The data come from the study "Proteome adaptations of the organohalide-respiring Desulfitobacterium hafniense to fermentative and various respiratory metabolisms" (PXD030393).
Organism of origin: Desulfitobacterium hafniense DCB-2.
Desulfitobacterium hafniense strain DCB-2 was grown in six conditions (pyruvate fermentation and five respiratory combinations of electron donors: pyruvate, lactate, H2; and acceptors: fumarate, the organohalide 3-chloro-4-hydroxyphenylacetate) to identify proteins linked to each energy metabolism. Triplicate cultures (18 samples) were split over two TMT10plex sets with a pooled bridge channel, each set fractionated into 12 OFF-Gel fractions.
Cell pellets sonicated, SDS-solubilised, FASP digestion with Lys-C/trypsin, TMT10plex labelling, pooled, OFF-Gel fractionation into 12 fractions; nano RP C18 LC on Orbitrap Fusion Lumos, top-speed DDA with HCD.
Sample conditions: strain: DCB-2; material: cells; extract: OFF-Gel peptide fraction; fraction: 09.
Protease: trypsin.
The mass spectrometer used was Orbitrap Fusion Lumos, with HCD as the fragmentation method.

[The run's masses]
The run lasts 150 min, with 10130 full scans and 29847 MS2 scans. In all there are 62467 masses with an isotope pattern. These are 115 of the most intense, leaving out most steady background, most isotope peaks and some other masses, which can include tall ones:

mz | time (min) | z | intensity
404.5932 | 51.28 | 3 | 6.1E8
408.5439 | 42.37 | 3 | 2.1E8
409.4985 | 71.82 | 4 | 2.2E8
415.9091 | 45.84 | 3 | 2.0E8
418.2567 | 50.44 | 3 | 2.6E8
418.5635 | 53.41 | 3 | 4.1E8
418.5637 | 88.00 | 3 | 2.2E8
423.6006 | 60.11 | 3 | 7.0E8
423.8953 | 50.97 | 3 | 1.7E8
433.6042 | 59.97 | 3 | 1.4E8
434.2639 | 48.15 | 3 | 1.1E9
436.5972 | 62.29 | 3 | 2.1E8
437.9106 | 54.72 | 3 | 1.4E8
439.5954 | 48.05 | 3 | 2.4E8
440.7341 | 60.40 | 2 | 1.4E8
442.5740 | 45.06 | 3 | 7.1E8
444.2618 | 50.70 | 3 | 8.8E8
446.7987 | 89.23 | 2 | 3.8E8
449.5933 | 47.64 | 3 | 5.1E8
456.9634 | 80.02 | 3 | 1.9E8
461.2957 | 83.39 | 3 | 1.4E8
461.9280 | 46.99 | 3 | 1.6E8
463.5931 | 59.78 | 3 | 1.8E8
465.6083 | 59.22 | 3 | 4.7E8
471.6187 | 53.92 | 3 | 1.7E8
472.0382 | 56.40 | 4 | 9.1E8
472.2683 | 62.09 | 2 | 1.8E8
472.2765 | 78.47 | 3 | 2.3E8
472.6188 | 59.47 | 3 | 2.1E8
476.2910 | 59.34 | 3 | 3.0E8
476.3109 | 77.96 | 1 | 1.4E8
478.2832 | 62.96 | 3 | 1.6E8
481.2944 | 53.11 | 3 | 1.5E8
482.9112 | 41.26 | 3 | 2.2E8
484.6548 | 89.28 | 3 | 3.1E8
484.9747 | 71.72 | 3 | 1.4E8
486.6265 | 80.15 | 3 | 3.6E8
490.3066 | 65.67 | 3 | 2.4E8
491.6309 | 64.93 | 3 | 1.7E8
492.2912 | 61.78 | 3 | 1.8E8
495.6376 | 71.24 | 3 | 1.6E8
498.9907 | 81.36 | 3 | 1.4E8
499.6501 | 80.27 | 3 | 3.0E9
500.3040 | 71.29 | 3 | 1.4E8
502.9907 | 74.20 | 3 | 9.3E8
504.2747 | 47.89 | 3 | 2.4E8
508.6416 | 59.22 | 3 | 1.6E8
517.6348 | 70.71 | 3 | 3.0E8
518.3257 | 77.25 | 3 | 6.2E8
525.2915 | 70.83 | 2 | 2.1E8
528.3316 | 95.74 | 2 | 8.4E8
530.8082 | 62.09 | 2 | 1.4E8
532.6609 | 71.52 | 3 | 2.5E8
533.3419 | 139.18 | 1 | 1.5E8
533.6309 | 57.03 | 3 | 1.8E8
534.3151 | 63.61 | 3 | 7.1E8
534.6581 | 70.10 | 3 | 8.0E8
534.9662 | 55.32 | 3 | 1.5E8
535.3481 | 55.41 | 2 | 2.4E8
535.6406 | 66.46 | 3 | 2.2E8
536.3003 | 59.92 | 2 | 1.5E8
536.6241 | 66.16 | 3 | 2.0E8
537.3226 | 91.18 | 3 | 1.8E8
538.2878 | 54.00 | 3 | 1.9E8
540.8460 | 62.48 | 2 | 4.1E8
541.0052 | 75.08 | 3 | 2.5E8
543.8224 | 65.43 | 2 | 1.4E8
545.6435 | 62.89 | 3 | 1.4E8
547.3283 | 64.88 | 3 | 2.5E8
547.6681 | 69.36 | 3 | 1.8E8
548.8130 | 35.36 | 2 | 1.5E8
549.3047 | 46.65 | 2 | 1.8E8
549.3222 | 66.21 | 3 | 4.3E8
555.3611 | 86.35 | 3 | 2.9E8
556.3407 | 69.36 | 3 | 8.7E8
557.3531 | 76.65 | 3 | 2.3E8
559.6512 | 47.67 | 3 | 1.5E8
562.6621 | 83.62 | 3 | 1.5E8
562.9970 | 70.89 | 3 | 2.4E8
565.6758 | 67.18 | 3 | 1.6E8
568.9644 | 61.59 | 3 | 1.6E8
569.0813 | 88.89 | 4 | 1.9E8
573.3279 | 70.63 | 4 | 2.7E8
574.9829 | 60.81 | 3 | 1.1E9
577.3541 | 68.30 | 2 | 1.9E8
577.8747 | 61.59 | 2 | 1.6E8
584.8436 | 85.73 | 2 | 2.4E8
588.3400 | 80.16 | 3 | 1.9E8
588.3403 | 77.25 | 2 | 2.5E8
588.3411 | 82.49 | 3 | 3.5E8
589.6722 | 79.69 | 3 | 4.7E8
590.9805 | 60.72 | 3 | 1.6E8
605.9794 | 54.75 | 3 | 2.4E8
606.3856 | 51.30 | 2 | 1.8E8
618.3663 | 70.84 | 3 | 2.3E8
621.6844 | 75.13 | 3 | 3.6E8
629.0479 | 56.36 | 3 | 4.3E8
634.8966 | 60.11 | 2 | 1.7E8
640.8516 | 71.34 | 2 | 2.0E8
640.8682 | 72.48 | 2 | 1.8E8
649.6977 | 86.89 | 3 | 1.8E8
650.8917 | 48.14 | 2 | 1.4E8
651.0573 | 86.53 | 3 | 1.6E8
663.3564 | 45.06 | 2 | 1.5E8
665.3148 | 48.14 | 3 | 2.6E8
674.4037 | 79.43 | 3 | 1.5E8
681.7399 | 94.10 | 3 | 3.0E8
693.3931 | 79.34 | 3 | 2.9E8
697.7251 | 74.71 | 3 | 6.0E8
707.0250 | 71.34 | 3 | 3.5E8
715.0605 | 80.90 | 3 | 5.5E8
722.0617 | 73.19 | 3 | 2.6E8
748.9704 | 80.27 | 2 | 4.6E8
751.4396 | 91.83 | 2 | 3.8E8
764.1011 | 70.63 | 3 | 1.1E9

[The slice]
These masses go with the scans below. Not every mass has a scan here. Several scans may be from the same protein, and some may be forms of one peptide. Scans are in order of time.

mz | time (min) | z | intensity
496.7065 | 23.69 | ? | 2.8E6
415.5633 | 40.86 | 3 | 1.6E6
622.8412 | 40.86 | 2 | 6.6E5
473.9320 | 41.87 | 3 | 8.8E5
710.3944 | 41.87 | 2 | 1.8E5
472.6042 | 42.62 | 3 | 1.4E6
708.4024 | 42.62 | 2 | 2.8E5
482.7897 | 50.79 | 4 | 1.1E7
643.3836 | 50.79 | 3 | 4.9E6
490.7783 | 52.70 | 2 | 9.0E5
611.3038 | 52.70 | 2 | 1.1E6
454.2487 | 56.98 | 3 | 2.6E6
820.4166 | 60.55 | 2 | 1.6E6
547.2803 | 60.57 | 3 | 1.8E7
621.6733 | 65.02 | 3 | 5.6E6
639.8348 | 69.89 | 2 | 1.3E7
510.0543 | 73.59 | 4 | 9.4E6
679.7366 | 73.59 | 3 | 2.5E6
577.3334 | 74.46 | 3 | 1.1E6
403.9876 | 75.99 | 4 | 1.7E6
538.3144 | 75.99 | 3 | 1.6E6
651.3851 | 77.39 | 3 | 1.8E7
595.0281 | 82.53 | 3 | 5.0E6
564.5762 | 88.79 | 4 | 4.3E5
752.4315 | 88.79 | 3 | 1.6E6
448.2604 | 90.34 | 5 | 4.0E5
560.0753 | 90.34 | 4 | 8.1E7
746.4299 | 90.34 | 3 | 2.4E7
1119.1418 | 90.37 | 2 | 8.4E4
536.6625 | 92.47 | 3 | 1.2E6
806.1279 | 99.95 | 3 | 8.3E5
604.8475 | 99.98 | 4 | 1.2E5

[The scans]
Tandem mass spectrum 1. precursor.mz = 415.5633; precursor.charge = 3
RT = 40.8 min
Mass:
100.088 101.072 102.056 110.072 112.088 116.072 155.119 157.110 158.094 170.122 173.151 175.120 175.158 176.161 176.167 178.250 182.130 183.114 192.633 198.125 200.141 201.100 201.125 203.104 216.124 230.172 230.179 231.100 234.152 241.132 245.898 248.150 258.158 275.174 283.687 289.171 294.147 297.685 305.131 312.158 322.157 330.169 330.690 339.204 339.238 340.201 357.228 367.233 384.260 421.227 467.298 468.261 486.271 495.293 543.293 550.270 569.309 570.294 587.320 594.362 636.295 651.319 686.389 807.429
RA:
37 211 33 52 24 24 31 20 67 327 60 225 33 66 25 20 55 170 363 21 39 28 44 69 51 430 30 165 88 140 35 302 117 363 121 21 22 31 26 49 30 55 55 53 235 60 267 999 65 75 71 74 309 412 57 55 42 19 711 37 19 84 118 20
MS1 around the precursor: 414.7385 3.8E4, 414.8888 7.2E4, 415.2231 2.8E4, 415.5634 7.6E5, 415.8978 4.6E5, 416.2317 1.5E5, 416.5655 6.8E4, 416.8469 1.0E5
Assignments:
175.120	y1
322.157	y2
421.227	y3
550.270	y4
651.319	y5
367.233	b1
495.293	b2
248.150	b2++
594.362	b3
297.685	b3++
157.110	y1-H2O
158.094	y1-NH3
258.158	y2-CH4SO
305.131	y2-NH3
357.228	y3-CH4SO
486.271	y4-CH4SO
587.320	y5-CH4SO
686.389	y6-CH4SO
289.171	b3-NH3++
339.204	b4-H2O++
807.429	b5-NH3
339.238	a1
467.298	a2
312.158	int VTQ(+0.98)-H2O
330.169	int VTQ(+0.98)
101.072	Q immonium
110.072	H immonium
112.088	R-NH3 immonium
230.172	whole tag
Likeliest peptide: (+229.16)-HQVTQ(+0.98)VM(+15.99)R
Probability: 0.99

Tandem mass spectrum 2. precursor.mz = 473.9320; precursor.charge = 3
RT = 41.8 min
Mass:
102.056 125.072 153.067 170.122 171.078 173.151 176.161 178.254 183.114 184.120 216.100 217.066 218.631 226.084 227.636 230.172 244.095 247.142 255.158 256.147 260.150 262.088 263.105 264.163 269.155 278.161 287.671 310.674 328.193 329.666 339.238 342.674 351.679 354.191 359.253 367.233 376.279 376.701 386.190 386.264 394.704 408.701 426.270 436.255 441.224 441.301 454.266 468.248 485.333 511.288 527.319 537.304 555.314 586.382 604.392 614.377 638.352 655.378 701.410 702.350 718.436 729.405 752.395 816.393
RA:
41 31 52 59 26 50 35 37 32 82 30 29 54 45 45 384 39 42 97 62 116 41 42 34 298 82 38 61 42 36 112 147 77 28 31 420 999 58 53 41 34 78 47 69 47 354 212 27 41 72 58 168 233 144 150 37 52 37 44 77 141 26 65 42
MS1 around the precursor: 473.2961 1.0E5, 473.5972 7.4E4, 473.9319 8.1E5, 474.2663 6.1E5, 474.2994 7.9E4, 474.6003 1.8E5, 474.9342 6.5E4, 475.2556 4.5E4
Assignments:
376.279	y1
604.392	y3
718.436	y4
367.233	b1
184.120	b1++
454.266	b2
227.636	b2++
555.314	b3
278.161	b3++
702.350	b4
351.679	b4++
816.393	b5
408.701	b5++
359.253	y1-NH3
586.382	y3-H2O
701.410	y4-NH3
436.255	b2-H2O
218.631	b2-H2O++
537.304	b3-H2O
269.155	b3-H2O++
638.352	b4-CH4SO
342.674	b4-H2O++
752.395	b5-CH4SO
339.238	a1
426.270	a2
527.319	a3
216.100	int NE-CO
226.084	int NE-H2O
244.095	int NE
262.088	int M(+15.99)N
102.056	E immonium
230.172	whole tag
Likeliest peptide: (+229.16)-HSTM(+15.99)NEVK(+229.16)
Probability: 0.99

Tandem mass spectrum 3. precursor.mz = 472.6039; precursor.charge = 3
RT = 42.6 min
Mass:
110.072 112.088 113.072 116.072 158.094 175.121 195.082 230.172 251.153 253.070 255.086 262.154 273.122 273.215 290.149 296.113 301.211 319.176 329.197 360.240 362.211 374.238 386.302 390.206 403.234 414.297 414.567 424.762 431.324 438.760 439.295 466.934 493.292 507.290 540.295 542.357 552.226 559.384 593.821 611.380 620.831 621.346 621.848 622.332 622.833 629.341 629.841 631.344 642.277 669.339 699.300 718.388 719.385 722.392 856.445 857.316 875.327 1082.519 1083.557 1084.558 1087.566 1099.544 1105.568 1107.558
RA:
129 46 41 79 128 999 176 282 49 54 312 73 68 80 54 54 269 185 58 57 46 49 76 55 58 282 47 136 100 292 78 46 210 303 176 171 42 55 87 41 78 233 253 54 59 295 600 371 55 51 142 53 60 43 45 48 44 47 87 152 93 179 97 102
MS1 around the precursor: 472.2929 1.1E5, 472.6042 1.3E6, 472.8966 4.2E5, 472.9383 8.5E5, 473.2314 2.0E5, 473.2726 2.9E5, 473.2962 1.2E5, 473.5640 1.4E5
Assignments:
175.121	y1
290.149	y2
403.234	y3
540.295	y4
669.339	y5
390.206	b1
374.238	b2++
438.760	b3++
507.290	b4++
621.346	b6++
158.094	y1-NH3
273.122	y2-NH3
362.211	a1
466.934	parent-NH3+++
110.072	H immonium
112.088	R-NH3 immonium
230.172	whole tag
621.848	b6++ 13C
Likeliest peptide: (+229.16)-C(+57.02)K(+229.16)EHLDR
Probability: 0.99

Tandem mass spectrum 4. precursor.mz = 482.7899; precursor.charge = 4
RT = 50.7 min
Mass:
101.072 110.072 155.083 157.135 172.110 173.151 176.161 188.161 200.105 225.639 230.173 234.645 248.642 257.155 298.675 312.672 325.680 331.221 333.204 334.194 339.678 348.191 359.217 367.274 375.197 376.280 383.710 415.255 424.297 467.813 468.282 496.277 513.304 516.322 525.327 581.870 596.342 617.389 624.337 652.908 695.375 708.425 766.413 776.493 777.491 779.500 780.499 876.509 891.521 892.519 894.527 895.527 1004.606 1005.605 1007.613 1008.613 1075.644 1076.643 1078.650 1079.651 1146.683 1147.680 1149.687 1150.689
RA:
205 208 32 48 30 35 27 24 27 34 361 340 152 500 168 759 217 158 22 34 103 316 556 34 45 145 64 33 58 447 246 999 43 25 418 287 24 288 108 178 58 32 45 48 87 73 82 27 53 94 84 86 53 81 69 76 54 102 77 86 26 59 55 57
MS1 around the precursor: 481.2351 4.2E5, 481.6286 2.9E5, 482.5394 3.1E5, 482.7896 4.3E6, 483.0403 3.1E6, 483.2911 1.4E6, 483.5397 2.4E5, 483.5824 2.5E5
Assignments:
376.280	y1
367.274	y2++
424.297	y3++
467.813	y4++
525.327	y5++
581.870	y6++
617.389	y7++
652.908	y8++
359.217	b1
496.277	b2
248.642	b2++
624.337	b3
312.672	b3++
695.375	b4
348.191	b4++
766.413	b5
383.710	b5++
516.322	y5-H2O++
708.425	y9-NH3++
339.678	b4-NH3++
375.197	b5-NH3++
331.221	a1
468.282	a2
596.342	a3
172.110	int QA-CO
200.105	int QA
101.072	Q immonium
110.072	H immonium
230.173	whole tag
Likeliest peptide: (+229.16)-EHQAALDSNK(+229.16)K(+229.16)
Probability: 0.99

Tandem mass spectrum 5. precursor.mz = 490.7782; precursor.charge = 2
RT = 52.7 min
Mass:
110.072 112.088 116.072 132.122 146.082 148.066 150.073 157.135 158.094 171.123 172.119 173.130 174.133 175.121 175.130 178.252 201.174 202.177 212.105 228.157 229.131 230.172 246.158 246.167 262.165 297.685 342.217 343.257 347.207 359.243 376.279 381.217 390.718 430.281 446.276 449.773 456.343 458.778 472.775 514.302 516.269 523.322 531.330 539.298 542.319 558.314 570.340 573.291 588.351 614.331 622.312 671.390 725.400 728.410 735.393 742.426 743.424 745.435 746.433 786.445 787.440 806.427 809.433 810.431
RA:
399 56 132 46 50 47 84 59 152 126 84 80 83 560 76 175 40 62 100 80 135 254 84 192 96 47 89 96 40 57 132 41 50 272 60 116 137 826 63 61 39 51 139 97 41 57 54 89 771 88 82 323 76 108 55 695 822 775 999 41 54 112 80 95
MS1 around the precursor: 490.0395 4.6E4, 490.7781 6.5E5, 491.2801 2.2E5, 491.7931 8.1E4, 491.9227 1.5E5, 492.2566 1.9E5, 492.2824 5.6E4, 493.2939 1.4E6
Assignments:
175.121	y1
246.158	y2
359.243	y3
430.281	y4
531.330	y5
588.351	y6
622.312	b4
735.393	b5
158.094	y1-NH3
229.131	y2-NH3
342.217	y3-NH3
514.302	y5-NH3
570.340	y6-H2O
112.088	R-NH3 immonium
230.172	whole tag
Likeliest peptide: (+229.16)-M(+31.99)GTALAR
Probability: 0.90

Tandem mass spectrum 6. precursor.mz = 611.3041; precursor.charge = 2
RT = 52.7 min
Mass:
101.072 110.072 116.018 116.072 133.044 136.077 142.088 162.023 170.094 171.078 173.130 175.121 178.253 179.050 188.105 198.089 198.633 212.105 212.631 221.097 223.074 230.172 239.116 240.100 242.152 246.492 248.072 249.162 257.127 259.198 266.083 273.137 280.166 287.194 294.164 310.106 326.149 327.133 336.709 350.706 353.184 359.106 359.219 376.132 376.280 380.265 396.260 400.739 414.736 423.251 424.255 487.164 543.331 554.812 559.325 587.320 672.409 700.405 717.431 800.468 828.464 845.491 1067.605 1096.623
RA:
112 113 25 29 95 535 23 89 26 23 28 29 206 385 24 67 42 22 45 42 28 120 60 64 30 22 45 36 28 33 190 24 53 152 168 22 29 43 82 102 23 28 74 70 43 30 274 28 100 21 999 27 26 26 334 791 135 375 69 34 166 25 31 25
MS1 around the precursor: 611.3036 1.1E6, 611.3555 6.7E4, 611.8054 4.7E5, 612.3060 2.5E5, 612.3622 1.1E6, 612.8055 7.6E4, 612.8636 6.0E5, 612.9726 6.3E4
Assignments:
179.050	y1
266.083	y2
287.194	b1
424.255	b2
587.320	b3
700.405	b4
350.706	b4++
828.464	b5
414.736	b5++
248.072	y2-H2O
376.132	y3-H2O
259.198	a1
396.260	a2
559.325	a3
672.409	a4
800.468	a5
242.152	int LQ
257.127	int QQ
101.072	Q immonium
110.072	H immonium
133.044	C(cam) immonium
136.077	Y immonium
230.172	whole tag
Likeliest peptide: (+229.16)-GHYLQQSC(+57.02)
Probability: 0.99

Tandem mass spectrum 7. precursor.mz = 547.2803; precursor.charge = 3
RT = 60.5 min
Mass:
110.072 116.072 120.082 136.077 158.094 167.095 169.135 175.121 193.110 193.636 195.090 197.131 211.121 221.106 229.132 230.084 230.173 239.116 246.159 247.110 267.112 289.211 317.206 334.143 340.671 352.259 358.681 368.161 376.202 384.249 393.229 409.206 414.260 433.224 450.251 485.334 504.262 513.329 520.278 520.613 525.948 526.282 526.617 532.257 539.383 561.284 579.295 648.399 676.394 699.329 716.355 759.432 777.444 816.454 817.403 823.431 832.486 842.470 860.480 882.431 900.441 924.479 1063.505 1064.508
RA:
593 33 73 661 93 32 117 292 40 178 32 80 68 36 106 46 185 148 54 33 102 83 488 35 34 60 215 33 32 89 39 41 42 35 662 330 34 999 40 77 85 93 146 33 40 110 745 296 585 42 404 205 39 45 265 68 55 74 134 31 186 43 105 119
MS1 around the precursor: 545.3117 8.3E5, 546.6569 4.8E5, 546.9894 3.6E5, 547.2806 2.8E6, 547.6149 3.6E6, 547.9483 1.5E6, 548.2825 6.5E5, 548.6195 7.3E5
Assignments:
175.121	y1
246.159	y2
393.229	y3
450.251	y4
579.295	y5
716.355	y6
358.681	y6++
817.403	y7
409.206	y7++
317.206	b1
414.260	b2
513.329	b3
676.394	b4
823.431	b5
924.479	b6
158.094	y1-NH3
229.132	y2-NH3
376.202	y3-NH3
433.224	y4-NH3
561.284	y5-H2O
699.329	y6-NH3
900.441	y8-CH4SO
1063.505	y9-CH4SO
759.432	b5-CH4SO
860.480	b6-CH4SO
289.211	a1
485.334	a3
648.399	a4
525.948	parent-CH4SO+++
169.135	int PV-CO
197.131	int PV
211.121	int TH-CO
221.106	int TH-H2O
239.116	int TH
267.112	int HE
334.143	int EGF
368.161	int THE
110.072	H immonium
120.082	F immonium
136.077	Y immonium
230.173	whole tag
526.282	parent-CH4SO+++ 13C
526.617	parent-CH4SO+++ 13C2
1064.508	y9-CH4SO 13C
Likeliest peptide: (+229.16)-SPVYM(+15.99)THEGFAR
Probability: 0.99

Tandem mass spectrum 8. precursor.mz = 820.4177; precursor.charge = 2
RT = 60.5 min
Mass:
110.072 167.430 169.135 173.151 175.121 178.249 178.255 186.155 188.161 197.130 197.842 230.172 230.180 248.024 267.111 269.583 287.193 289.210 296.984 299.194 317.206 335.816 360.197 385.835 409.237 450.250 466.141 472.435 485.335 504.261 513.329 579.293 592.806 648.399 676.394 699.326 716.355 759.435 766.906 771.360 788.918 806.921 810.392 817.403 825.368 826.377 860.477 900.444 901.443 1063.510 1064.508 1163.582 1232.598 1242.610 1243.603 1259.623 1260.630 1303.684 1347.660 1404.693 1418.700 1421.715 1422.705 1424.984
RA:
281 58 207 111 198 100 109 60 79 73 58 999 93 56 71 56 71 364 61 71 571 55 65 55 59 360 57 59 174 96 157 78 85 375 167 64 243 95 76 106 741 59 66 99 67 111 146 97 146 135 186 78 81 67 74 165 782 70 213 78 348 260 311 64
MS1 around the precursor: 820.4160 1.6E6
The same neutral mass as scan 7, in a different charge state and at about the same time. The peaks in common include scan 7's b1, b3, b4, y1, y4, y5, y6 and y7.
Assignments:
175.121	y1
450.250	y4
579.293	y5
716.355	y6
817.403	y7
317.206	b1
513.329	b3
676.394	b4
699.326	y6-NH3
900.444	y8-CH4SO
1063.510	y9-CH4SO
1259.623	y11-CH4SO
759.435	b5-CH4SO
860.477	b6-CH4SO
289.210	a1
485.335	a3
648.399	a4
360.197	int PVY
110.072	H immonium
230.172	whole tag
Likeliest peptide: (+229.16)-SPVYM(+15.99)THEGFAR
Probability: 0.99

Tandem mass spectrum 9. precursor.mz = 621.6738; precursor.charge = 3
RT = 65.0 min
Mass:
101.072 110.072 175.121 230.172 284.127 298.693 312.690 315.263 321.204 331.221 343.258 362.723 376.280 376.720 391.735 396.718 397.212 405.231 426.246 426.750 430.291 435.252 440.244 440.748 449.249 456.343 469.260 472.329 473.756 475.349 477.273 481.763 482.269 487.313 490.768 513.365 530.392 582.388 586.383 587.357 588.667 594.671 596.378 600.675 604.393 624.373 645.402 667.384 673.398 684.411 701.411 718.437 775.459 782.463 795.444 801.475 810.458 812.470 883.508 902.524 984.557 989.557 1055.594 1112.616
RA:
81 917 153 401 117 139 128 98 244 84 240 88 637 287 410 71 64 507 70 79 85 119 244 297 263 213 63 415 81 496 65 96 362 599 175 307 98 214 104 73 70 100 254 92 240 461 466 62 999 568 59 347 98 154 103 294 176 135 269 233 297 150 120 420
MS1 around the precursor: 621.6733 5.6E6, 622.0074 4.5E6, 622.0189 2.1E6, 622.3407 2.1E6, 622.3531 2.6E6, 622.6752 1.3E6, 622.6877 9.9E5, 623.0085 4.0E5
Relative to scan 2, this peptide measures about 443.23 Da heavier. Recurring here: scan 2's y1, y3 and y4. Shifted by that mass, divided by the ion's charge: that scan's b1 to 810.458 (b5 here), b2++ to 449.249 (b6++ here).
Assignments:
376.280	y1
475.349	y2
604.393	y3
718.437	y4
343.258	b1
456.343	b2
513.365	b3
673.398	b4
810.458	b5
449.249	b6++
586.383	y3-H2O
701.411	y4-NH3
801.475	y5-CH4SO
902.524	y6-CH4SO
989.557	y7-CH4SO
440.244	b6-H2O++
490.768	b7-H2O++
315.263	a1
645.402	a4
782.463	a5
110.072	H immonium
230.172	whole tag
Likeliest peptide: (+229.16)-LIGC(+57.02)HSTM(+15.99)NEVK(+229.16)
Probability: 0.99

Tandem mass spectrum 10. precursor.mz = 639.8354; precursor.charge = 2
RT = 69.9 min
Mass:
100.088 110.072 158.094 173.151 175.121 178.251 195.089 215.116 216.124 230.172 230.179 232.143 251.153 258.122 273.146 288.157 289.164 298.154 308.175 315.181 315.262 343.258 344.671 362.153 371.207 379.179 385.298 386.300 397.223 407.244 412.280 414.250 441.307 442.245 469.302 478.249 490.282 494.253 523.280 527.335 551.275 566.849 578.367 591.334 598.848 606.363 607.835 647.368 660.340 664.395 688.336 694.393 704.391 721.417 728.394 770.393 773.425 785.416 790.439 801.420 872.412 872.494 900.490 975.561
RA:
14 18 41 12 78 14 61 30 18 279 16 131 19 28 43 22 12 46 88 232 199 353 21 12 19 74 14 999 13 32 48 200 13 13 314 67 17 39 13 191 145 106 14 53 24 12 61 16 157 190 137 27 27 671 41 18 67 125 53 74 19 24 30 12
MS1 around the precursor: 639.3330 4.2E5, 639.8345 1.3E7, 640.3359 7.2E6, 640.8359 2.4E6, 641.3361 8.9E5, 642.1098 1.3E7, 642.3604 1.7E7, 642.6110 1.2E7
Assignments:
175.121	y1
232.143	y2
379.179	y3
478.249	y4
591.334	y5
728.394	y6
785.416	y7
343.258	b1
494.253	b2
551.275	b3
688.336	b4
344.671	b4++
801.420	b5
900.490	b6
158.094	y1-NH3
215.116	y2-NH3
315.181	y3-CH4SO
362.153	y3-NH3
414.250	y4-CH4SO
527.335	y5-CH4SO
664.395	y6-CH4SO
721.417	y7-CH4SO
872.412	y8-CH4SO
315.262	a1
523.280	a3
660.340	a4
773.425	a5
872.494	a6
607.835	parent-CH4SO++
308.175	int GHL
407.244	int GHLV
110.072	H immonium
230.172	whole tag
Likeliest peptide: (+229.16)-IC(+47.98)GHLVM(+15.99)GR
Probability: 0.90

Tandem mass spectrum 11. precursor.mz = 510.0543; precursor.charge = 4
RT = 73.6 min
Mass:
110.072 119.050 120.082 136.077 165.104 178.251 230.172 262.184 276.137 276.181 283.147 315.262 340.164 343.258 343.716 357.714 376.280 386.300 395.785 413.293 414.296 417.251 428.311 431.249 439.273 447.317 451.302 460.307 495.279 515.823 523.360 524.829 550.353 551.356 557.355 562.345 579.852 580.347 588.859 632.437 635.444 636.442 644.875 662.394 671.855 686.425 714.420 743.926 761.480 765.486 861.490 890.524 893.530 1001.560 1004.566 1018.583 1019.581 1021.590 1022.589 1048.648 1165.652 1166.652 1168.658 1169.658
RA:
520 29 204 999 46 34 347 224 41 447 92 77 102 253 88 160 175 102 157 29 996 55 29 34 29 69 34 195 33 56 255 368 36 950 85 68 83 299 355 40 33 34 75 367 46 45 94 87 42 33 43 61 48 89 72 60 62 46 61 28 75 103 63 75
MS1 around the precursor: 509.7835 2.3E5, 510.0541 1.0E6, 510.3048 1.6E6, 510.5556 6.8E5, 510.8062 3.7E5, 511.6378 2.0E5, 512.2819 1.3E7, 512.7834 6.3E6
Assignments:
376.280	y1
395.785	y3++
460.307	y4++
1048.648	y5
524.829	y5++
588.859	y6++
662.394	y7++
743.926	y8++
343.258	b1
414.296	b2
551.356	b3
276.181	b3++
714.420	b4
357.714	b4++
861.490	b5
431.249	b5++
495.279	b6++
451.302	y4-H2O++
515.823	y5-H2O++
579.852	y6-H2O++
580.347	y6-NH3++
315.262	a1
386.300	a2
523.360	a3
686.425	a4
276.137	int FQ
110.072	H immonium
120.082	F immonium
136.077	Y immonium
230.172	whole tag
Likeliest peptide: (+229.16)-LAHYFQEEGK(+229.16)K(+229.16)
Probability: 0.99

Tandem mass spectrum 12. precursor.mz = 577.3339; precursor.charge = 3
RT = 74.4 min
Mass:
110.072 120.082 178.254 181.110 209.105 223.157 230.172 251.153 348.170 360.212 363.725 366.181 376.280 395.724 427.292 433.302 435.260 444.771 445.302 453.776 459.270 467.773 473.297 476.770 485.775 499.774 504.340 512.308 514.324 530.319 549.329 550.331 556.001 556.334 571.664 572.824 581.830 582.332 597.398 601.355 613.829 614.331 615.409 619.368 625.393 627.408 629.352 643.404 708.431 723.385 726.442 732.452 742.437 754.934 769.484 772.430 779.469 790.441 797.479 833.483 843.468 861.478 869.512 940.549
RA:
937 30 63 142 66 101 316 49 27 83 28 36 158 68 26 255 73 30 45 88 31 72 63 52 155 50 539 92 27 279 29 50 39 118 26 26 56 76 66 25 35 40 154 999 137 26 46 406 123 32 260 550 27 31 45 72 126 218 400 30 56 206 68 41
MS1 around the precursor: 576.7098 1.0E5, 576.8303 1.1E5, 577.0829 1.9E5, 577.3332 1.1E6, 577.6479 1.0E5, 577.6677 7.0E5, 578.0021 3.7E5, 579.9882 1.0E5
Assignments:
376.280	y1
433.302	y2
504.340	y3
619.368	y4
732.452	y5
869.512	y6
435.260	y6++
940.549	y7
514.324	b3
627.408	b4
790.441	b5
861.478	b6
499.774	b7++
613.829	b9++
601.355	y4-H2O
772.430	b5-H2O
843.468	b6-H2O
833.483	a6
181.110	int AH-CO
209.105	int AH
223.157	int HI-CO
251.153	int HI
366.181	int HID
110.072	H immonium
230.172	whole tag
614.331	b9++ 13C
Likeliest peptide: (+229.16)-NIGIM(+31.99)AHIDAGK(+229.16)
Probability: 0.90

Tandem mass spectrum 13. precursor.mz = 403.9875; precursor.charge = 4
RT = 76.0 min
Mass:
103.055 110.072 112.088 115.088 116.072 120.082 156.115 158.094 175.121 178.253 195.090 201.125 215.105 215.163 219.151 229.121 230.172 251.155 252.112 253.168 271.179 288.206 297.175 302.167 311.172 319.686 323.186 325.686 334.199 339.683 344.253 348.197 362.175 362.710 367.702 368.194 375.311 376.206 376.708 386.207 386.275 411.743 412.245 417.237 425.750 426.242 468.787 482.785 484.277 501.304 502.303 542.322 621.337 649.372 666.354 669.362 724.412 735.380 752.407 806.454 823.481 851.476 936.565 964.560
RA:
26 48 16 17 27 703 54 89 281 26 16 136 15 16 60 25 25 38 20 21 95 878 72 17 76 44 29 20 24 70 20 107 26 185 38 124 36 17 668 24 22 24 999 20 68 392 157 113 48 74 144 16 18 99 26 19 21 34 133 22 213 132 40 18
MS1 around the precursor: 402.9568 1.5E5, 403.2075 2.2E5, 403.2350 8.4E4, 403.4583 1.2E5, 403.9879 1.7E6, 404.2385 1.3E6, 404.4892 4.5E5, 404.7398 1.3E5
Assignments:
175.121	y1
288.206	y2
502.303	y4
649.372	y5
386.275	b1
501.304	b2
251.155	b2++
319.686	b3++
348.197	b4++
752.407	b5
376.708	b5++
851.476	b6
426.242	b6++
964.560	b7
482.785	b7++
158.094	y1-NH3
271.179	y2-NH3
386.207	y3-NH3
484.277	b2-NH3
621.337	b3-NH3
311.172	b3-NH3++
339.683	b4-NH3++
735.380	b5-NH3
367.702	b5-H2O++
368.194	b5-NH3++
417.237	b6-H2O++
724.412	a5
823.481	a6
936.565	a7
195.090	int HG
201.125	int DL-CO
215.105	int VD
229.121	int DL
252.112	int HGG
362.175	int FVD
110.072	H immonium
112.088	R-NH3 immonium
120.082	F immonium
230.172	whole tag
Likeliest peptide: (+229.16)-RDHGGVIFVDLR
Probability: 0.99

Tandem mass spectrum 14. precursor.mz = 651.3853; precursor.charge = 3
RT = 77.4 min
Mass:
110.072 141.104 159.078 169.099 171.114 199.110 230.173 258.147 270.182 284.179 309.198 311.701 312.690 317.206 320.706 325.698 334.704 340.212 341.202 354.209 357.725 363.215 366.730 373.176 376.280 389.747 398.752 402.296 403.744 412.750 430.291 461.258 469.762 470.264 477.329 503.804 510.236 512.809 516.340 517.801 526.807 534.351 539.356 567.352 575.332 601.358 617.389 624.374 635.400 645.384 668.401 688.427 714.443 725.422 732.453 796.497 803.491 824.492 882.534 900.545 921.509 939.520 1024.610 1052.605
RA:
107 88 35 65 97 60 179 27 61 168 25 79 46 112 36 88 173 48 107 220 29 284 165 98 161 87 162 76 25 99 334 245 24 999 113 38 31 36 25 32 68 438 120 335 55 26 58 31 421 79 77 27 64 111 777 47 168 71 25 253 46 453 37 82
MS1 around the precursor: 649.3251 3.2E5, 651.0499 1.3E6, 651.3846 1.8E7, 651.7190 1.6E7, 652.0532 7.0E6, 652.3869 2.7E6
Assignments:
376.280	y1
477.329	y2
534.351	y3
635.400	y4
732.453	y5
366.730	y5++
803.491	y6
900.545	y7
317.206	b1
430.291	b2
567.352	b3
284.179	b3++
668.401	b4
334.704	b4++
725.422	b5
363.215	b5++
824.492	b6
412.750	b6++
939.520	b7
470.264	b7++
1052.605	b8
526.807	b8++
575.332	b9++
516.340	y3-H2O
617.389	y4-H2O
309.198	y4-H2O++
714.443	y5-H2O
357.725	y5-H2O++
882.534	y7-H2O
325.698	b4-H2O++
354.209	b5-H2O++
403.744	b6-H2O++
921.509	b7-H2O
461.258	b7-H2O++
517.801	b8-H2O++
402.296	a2
539.356	a3
796.497	a6
1024.610	a8
645.384	parent-H2O+++
141.104	int PA-CO
159.078	int TG
169.099	int PA
171.114	int PT-CO
199.110	int PT
258.147	int TGV
373.176	int TGVD
110.072	H immonium
230.173	whole tag
Likeliest peptide: (+229.16)-SLHTGVDLPAPTGTK(+229.16)
Probability: 0.99

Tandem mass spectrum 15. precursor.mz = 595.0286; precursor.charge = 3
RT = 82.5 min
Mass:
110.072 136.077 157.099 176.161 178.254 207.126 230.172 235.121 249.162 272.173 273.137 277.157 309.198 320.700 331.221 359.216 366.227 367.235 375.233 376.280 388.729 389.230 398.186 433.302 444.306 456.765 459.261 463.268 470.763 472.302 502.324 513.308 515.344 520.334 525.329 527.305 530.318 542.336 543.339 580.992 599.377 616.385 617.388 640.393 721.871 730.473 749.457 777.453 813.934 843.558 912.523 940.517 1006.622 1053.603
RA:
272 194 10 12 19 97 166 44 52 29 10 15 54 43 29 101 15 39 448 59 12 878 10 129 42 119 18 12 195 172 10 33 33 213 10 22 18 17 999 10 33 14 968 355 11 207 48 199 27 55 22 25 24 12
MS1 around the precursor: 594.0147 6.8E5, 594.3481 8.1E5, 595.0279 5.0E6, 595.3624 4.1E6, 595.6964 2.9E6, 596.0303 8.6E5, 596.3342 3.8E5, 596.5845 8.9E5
Assignments:
376.280	y1
433.302	y2
520.334	y3
617.388	y4
309.198	y4++
730.473	y5
843.558	y6
1006.622	y7
359.216	b1
472.302	b2
543.339	b3
640.393	b4
777.453	b5
389.230	b5++
940.517	b6
470.763	b6++
1053.603	b7
527.305	b7++
502.324	y3-H2O
599.377	y4-H2O
525.329	b3-H2O
331.221	a1
444.306	a2
515.344	a3
749.457	a5
912.523	a6
207.126	int PH-CO
235.121	int PH
249.162	int YI-CO
277.157	int YI
398.186	int PHY
110.072	H immonium
136.077	Y immonium
230.172	whole tag
Likeliest peptide: (+229.16)-EIAPHYILPSGK(+229.16)
Probability: 0.99

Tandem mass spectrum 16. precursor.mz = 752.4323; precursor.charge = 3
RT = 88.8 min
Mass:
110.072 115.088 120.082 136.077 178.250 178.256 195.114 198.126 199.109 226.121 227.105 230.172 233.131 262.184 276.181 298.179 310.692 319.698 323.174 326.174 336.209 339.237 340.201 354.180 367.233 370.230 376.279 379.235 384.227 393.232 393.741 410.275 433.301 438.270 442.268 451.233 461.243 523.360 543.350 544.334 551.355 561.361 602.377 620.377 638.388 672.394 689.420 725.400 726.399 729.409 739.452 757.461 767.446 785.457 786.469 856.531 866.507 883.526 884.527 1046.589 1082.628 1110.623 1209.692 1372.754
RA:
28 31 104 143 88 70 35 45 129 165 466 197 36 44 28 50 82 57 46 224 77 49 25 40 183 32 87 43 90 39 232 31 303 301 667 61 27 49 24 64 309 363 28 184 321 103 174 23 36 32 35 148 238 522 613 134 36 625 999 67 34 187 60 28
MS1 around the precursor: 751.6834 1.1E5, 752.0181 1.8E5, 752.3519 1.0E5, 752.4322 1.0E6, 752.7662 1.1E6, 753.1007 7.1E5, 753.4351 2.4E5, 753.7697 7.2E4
Assignments:
376.279	y1
433.301	y2
561.361	y3
689.420	y4
786.469	y5
393.741	y5++
883.526	y6
442.268	y6++
1046.589	y7
367.233	b1
438.270	b2
551.355	b3
276.181	b3++
638.388	b4
319.698	b4++
785.457	b5
393.232	b5++
884.527	b6
1110.623	b8
1209.692	b9
1372.754	b10
543.350	y3-H2O
544.334	y3-NH3
672.394	y4-NH3
620.377	b4-H2O
310.692	b4-H2O++
767.446	b5-H2O
384.227	b5-H2O++
726.399	b11-H2O++
339.237	a1
410.275	a2
523.360	a3
757.461	a5
856.531	a6
1082.628	a8
195.114	int PP
198.126	int PQ-CO
199.109	int PE-CO
226.121	int PQ
227.105	int PE
323.174	int PPQ
326.174	int VPE
354.180	int PQQ
451.233	int PPQQ
110.072	H immonium
120.082	F immonium
136.077	Y immonium
230.172	whole tag
Likeliest peptide: (+229.16)-HAISFVPEVYPPQQGK(+229.16)
Probability: 0.99

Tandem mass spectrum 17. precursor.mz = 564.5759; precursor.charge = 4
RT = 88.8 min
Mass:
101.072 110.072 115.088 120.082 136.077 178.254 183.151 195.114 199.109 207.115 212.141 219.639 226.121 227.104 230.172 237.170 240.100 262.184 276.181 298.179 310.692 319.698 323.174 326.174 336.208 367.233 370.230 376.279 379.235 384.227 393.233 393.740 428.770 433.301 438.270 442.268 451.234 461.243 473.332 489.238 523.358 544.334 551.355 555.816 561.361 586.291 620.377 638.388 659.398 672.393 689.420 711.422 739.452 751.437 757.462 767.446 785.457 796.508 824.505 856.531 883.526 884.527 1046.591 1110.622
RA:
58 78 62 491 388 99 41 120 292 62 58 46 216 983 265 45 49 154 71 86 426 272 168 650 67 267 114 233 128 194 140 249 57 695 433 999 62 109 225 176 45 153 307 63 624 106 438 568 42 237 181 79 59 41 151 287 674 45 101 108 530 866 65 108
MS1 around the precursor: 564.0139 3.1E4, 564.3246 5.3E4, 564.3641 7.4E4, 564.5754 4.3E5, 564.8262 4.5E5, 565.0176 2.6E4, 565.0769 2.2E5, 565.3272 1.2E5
Same neutral mass as scan 16, at another charge and at about the same time. Shared peaks include that scan's y1, y2, y3, y4, y5++, y6, y6++ and y7.
Assignments:
376.279	y1
433.301	y2
561.361	y3
689.420	y4
393.740	y5++
883.526	y6
442.268	y6++
1046.591	y7
367.233	b1
438.270	b2
219.639	b2++
551.355	b3
276.181	b3++
638.388	b4
319.698	b4++
785.457	b5
393.233	b5++
884.527	b6
1110.622	b8
555.816	b8++
544.334	y3-NH3
672.393	y4-NH3
620.377	b4-H2O
310.692	b4-H2O++
767.446	b5-H2O
384.227	b5-H2O++
523.358	a3
757.462	a5
856.531	a6
195.114	int PP
199.109	int PE-CO
226.121	int PQ
227.104	int PE
323.174	int PPQ
326.174	int VPE
451.234	int PPQQ
489.238	int PEVY
586.291	int PEVYP
101.072	Q immonium
110.072	H immonium
120.082	F immonium
136.077	Y immonium
230.172	whole tag
Likeliest peptide: (+229.16)-HAISFVPEVYPPQQGK(+229.16)
Probability: 0.99

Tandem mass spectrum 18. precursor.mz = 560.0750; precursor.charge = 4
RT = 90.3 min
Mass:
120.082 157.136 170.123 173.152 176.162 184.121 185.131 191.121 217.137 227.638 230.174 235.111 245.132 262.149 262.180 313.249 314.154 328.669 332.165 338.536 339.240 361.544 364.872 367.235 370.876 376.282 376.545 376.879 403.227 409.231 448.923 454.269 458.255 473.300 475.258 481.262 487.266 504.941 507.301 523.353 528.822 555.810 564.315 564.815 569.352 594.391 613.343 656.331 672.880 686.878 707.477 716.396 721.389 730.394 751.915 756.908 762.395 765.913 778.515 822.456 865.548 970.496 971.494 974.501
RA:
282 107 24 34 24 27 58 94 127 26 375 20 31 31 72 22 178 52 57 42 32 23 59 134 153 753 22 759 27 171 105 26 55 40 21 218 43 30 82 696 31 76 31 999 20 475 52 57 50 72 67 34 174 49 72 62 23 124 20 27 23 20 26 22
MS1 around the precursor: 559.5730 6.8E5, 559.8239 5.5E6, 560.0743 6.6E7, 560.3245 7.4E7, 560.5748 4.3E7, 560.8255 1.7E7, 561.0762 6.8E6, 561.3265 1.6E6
Assignments:
376.282	y1
523.353	y2
262.180	y2++
594.391	y3
707.477	y4
778.515	y5
865.548	y6
367.235	b1
184.121	b1++
454.269	b2
227.638	b2++
656.331	b4
328.669	b4++
507.301	b5++
338.536	b5+++
564.815	b6++
376.879	b6+++
613.343	b7++
409.231	b7+++
686.878	b8++
458.255	b8+++
730.394	b9++
487.266	b9+++
765.913	b10++
822.456	b11++
262.149	b3-H2O++
721.389	b9-H2O++
756.908	b10-H2O++
339.240	a1
157.136	int AL-CO
185.131	int AL
217.137	int PF-CO
235.111	int FS
245.132	int PF
314.154	int PFS-H2O
332.165	int PFS
473.300	int DK(+229.16)
120.082	F immonium
230.174	whole tag
Likeliest peptide: (+229.16)-HSSDK(+229.16)DPFSALAFK(+229.16)
Probability: 0.99

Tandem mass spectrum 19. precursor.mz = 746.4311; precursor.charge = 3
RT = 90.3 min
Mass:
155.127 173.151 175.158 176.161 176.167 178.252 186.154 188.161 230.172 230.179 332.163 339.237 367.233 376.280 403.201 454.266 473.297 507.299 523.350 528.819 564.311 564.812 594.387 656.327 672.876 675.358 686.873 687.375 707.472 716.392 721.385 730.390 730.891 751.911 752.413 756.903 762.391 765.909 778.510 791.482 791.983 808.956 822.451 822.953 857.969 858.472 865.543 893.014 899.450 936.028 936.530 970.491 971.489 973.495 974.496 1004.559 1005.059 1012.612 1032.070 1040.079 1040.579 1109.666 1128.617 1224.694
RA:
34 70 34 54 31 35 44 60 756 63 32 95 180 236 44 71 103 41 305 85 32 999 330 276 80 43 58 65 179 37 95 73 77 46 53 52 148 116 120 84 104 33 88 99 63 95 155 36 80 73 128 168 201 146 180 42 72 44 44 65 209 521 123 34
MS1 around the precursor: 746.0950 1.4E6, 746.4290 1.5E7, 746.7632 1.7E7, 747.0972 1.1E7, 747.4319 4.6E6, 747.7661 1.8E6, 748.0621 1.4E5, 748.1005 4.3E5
Same neutral mass as scan 18, at another charge and at about the same time. Shared peaks include scan 18's b10++, b11++, y1, y2, y3, y4, y5 and y6.
Assignments:
376.280	y1
523.350	y2
594.387	y3
707.472	y4
778.510	y5
865.543	y6
1012.612	y7
1109.666	y8
1224.694	y9
791.482	y10++
936.028	y13++
367.233	b1
454.266	b2
656.327	b4
507.299	b5++
1128.617	b6
564.812	b6++
686.873	b8++
730.390	b9++
765.909	b10++
822.451	b11++
857.969	b12++
721.385	b9-H2O++
756.903	b10-H2O++
339.237	a1
332.163	int PFS
403.201	int PFSA
473.297	int DK(+229.16)
675.358	int SDK(+229.16)D
230.172	whole tag
687.375	b8++ 13C
730.891	b9++ 13C
791.983	y10++ 13C
822.953	b11++ 13C
858.472	b12++ 13C
936.530	y13++ 13C
Likeliest peptide: (+229.16)-HSSDK(+229.16)DPFSALAFK(+229.16)
Probability: 0.99

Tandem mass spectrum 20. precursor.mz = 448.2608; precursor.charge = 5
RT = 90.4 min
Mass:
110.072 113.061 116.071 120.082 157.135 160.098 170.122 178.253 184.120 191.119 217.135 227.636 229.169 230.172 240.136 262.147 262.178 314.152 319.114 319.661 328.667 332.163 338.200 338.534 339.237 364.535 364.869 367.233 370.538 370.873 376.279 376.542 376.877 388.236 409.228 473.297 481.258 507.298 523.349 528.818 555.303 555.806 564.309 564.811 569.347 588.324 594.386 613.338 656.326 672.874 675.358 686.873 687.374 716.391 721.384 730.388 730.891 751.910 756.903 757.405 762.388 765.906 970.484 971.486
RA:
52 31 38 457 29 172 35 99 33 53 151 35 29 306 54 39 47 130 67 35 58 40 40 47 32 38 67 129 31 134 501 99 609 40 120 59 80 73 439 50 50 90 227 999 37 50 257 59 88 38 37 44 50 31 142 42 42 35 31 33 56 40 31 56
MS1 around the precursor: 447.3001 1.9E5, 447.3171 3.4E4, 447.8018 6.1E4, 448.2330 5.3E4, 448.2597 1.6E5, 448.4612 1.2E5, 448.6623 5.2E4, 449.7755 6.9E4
Same neutral mass as scan 18, in a different charge state and at about the same time. Recurring here: that scan's b7+++, b8++, b9++, b10++, y1, y2, y2++ and y3.
Assignments:
376.279	y1
523.349	y2
262.178	y2++
594.386	y3
367.233	b1
184.120	b1++
227.636	b2++
656.326	b4
328.667	b4++
507.298	b5++
338.534	b5+++
564.811	b6++
376.877	b6+++
613.338	b7++
409.228	b7+++
686.873	b8++
730.388	b9++
765.906	b10++
262.147	b3-H2O++
319.661	b4-H2O++
555.806	b6-H2O++
721.384	b9-H2O++
756.903	b10-H2O++
339.237	a1
314.152	int PFS-H2O
332.163	int PFS
473.297	int DK(+229.16)
588.324	int DK(+229.16)D
675.358	int SDK(+229.16)D
110.072	H immonium
120.082	F immonium
230.172	whole tag
687.374	b8++ 13C
730.891	b9++ 13C
757.405	b10-H2O++ 13C
Likeliest peptide: (+229.16)-HSSDK(+229.16)DPFSALAFK(+229.16)
Probability: 0.99

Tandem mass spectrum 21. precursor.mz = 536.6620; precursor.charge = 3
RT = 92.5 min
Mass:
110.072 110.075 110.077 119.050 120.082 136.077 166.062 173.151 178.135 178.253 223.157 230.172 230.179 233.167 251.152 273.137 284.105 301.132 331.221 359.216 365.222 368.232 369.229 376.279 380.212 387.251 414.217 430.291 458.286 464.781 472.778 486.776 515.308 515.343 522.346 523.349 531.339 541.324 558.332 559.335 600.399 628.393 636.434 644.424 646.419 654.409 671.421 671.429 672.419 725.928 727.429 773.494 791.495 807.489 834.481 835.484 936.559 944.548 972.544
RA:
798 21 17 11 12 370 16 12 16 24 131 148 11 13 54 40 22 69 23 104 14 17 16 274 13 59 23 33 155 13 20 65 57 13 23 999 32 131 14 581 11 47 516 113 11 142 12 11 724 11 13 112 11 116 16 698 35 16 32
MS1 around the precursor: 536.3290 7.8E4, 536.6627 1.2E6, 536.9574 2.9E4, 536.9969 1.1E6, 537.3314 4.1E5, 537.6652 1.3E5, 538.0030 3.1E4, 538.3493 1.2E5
Assignments:
376.279	y1
523.349	y2
636.434	y3
773.494	y4
387.251	y4++
936.559	y5
359.216	b1
458.286	b2
559.335	b3
672.419	b4
835.484	b5
972.544	b6
486.776	b6++
541.324	b3-H2O
654.409	b4-H2O
331.221	a1
430.291	a2
531.339	a3
644.424	a4
807.489	a5
944.548	a6
223.157	int HI-CO
251.152	int HI
273.137	int YH-CO
301.132	int YH
414.217	int IYH
110.072	H immonium
120.082	F immonium
136.077	Y immonium
230.172	whole tag
Likeliest peptide: (+229.16)-EVTIYHIFK(+229.16)
Probability: 0.99

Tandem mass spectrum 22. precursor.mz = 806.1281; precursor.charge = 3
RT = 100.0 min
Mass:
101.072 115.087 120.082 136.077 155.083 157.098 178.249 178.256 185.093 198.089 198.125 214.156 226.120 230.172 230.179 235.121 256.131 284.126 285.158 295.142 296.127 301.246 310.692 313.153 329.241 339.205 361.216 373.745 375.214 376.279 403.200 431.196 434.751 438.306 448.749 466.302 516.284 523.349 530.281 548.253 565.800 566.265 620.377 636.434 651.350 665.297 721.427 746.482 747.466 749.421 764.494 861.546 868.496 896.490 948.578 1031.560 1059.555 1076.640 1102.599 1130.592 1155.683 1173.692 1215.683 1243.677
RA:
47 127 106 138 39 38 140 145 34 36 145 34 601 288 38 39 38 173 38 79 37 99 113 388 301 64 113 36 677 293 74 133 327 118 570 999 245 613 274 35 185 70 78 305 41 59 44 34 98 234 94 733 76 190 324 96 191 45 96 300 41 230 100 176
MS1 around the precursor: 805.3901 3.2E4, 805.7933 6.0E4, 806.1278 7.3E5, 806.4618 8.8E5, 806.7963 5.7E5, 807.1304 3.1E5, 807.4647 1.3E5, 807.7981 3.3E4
Assignments:
376.279	y1
523.349	y2
636.434	y3
764.494	y4
861.546	y5
948.578	y6
1076.640	y7
1173.692	y8
329.241	b1
466.302	b2
620.377	b4
310.692	b4++
749.421	b5
375.214	b5++
896.490	b6
448.749	b6++
1059.555	b7
530.281	b7++
1130.592	b8
565.800	b8++
1243.677	b9
746.482	y4-H2O
747.466	y4-NH3
1155.683	y8-H2O
301.246	a1
438.306	a2
721.427	a5
868.496	a6
1031.560	a7
1102.599	a8
1215.683	a9
155.083	int PG
157.098	int SP-CO
185.093	int SP
198.125	int PQ-CO
226.120	int PQ
235.121	int HP
284.126	int PGE
295.142	int PQS-H2O
313.153	int PQS
339.205	int LPQ
431.196	int PGEF
651.350	int PQSPQI
665.297	int PGEFYA
101.072	Q immonium
120.082	F immonium
136.077	Y immonium
230.172	whole tag
Likeliest peptide: (+229.16)-VHPGEFYALPQSPQIFK(+229.16)
Probability: 0.99

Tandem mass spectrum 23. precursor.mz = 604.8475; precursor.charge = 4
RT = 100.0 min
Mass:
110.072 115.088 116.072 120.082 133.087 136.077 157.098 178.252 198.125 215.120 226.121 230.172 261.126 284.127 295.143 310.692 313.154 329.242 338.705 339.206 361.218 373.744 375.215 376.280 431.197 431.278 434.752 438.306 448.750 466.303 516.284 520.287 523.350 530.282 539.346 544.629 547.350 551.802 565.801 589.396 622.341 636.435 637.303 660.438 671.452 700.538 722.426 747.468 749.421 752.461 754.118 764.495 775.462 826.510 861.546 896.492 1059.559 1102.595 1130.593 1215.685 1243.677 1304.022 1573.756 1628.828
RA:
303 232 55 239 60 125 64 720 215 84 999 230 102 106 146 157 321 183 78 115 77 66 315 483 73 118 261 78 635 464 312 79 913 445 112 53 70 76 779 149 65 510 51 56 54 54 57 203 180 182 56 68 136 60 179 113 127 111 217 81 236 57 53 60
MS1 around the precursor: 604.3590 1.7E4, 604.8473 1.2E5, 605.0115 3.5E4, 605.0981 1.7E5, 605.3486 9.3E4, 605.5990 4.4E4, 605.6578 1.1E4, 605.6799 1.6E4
Same neutral mass as scan 22, in a different charge state and at about the same time. Shared peaks include scan 22's b8, b8++, b9, y1, y2, y3, y4 and y5.
Assignments:
376.280	y1
523.350	y2
636.435	y3
764.495	y4
861.546	y5
431.278	y5++
329.242	b1
466.303	b2
310.692	b4++
749.421	b5
375.215	b5++
896.492	b6
448.750	b6++
1059.559	b7
530.282	b7++
1130.593	b8
565.801	b8++
1243.677	b9
622.341	b9++
747.468	y4-NH3
438.306	a2
1102.595	a8
1215.685	a9
198.125	int PQ-CO
226.121	int PQ
284.127	int PGE
295.143	int PQS-H2O
313.154	int PQS
339.206	int LPQ
431.197	int PGEF
110.072	H immonium
120.082	F immonium
136.077	Y immonium
230.172	whole tag
Likeliest peptide: (+229.16)-VHPGEFYALPQSPQIFK(+229.16)
Probability: 0.99

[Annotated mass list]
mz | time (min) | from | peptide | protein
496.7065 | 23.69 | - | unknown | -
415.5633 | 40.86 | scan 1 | (+229.16)-HQVTQ(+0.98)VM(+15.99)R | aspS
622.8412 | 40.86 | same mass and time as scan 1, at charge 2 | (+229.16)-HQVTQ(+0.98)VM(+15.99)R | aspS
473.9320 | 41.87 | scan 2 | (+229.16)-HSTM(+15.99)NEVK(+229.16) | DUF1638 domain-containing protein (B8FUQ8)
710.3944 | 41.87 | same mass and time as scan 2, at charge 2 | (+229.16)-HSTM(+15.99)NEVK(+229.16) | DUF1638 domain-containing protein (B8FUQ8)
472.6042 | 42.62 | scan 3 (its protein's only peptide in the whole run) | (+229.16)-C(+57.02)K(+229.16)EHLDR | ilvE (rests on one peptide)
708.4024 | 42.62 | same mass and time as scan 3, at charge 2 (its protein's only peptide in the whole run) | (+229.16)-C(+57.02)K(+229.16)EHLDR | ilvE (rests on one peptide)
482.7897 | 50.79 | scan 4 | (+229.16)-EHQAALDSNK(+229.16)K(+229.16) | Peptidase M23 (B8FYY3)
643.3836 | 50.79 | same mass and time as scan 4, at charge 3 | (+229.16)-EHQAALDSNK(+229.16)K(+229.16) | Peptidase M23 (B8FYY3)
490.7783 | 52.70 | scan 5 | (+229.16)-M(+31.99)GTALAR | fusA
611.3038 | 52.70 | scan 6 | (+229.16)-GHYLQQSC(+57.02) | 2-amino-4-hydroxy-6-hydroxymethyldihydropteridine diphosphokinase (B8FZD8)
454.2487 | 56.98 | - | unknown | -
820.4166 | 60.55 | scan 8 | (+229.16)-SPVYM(+15.99)THEGFAR | Transcriptional regulator, Crp/Fnr family (B8FP34)
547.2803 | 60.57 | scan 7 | (+229.16)-SPVYM(+15.99)THEGFAR | Transcriptional regulator, Crp/Fnr family (B8FP34)
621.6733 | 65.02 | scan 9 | (+229.16)-LIGC(+57.02)HSTM(+15.99)NEVK(+229.16) | DUF1638 domain-containing protein (B8FUQ8)
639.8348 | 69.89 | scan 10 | (+229.16)-IC(+47.98)GHLVM(+15.99)GR | Rubrerythrin (B8FSQ7)
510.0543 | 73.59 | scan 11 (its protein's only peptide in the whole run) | (+229.16)-LAHYFQEEGK(+229.16)K(+229.16) | ftsY (rests on one peptide)
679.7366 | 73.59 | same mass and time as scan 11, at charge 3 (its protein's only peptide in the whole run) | (+229.16)-LAHYFQEEGK(+229.16)K(+229.16) | ftsY (rests on one peptide)
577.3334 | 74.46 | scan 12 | (+229.16)-NIGIM(+31.99)AHIDAGK(+229.16) | fusA
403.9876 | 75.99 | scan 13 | (+229.16)-RDHGGVIFVDLR | aspS
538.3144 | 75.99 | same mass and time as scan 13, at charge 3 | (+229.16)-RDHGGVIFVDLR | aspS
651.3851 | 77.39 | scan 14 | (+229.16)-SLHTGVDLPAPTGTK(+229.16) | Peptidase M23 (B8FYY3)
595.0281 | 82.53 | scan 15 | (+229.16)-EIAPHYILPSGK(+229.16) | 2-amino-4-hydroxy-6-hydroxymethyldihydropteridine diphosphokinase (B8FZD8)
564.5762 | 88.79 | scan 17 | (+229.16)-HAISFVPEVYPPQQGK(+229.16) | Rubrerythrin (B8FSQ7)
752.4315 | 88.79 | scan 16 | (+229.16)-HAISFVPEVYPPQQGK(+229.16) | Rubrerythrin (B8FSQ7)
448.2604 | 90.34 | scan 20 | (+229.16)-HSSDK(+229.16)DPFSALAFK(+229.16) | fusA
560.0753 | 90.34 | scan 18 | (+229.16)-HSSDK(+229.16)DPFSALAFK(+229.16) | fusA
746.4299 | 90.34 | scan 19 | (+229.16)-HSSDK(+229.16)DPFSALAFK(+229.16) | fusA
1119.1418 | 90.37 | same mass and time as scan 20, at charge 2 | (+229.16)-HSSDK(+229.16)DPFSALAFK(+229.16) | fusA
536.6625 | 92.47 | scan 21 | (+229.16)-EVTIYHIFK(+229.16) | Transcriptional regulator, Crp/Fnr family (B8FP34)
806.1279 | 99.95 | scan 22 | (+229.16)-VHPGEFYALPQSPQIFK(+229.16) | aspS
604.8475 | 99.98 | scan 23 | (+229.16)-VHPGEFYALPQSPQIFK(+229.16) | aspS

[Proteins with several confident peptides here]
- Scans 1, 13, 22 and 23: 3 peptides of Aspartate--tRNA(Asp/Asn) ligase (aspS, B8FQR6). These scans cover residues 32-43, 147-154 and 187-203 of its 592 residues.
- Scans 2 and 9: 2 peptides of DUF1638 domain-containing protein (Dhaf_4323, B8FUQ8). These scans cover residues 5-16 of its 222 residues.
- Scans 4 and 14: 2 peptides of Peptidase M23 (Dhaf_4740, B8FYY3). These scans cover residues 203-213 and 277-291 of its 377 residues.
- Scans 5, 12, 18, 19 and 20: 3 peptides of Elongation factor G (fusA, B8G1W3). These scans cover residues 12-23, 301-314 and 422-428 of its 692 residues.
- Scans 6 and 15: 2 peptides of 2-amino-4-hydroxy-6-hydroxymethyldihydropteridine diphosphokinase (Dhaf_0153, B8FZD8). These scans cover residues 15-22 and 129-140 of its 157 residues.
- Scans 7, 8 and 21: 2 peptides of Transcriptional regulator, Crp/Fnr family (Dhaf_1507, B8FP34). These scans cover residues 74-82 and 174-185 of its 227 residues.
- Scans 10, 16 and 17: 2 peptides of Rubrerythrin (Dhaf_2235, B8FSQ7). These scans cover residues 51-66 and 361-369 of its 392 residues.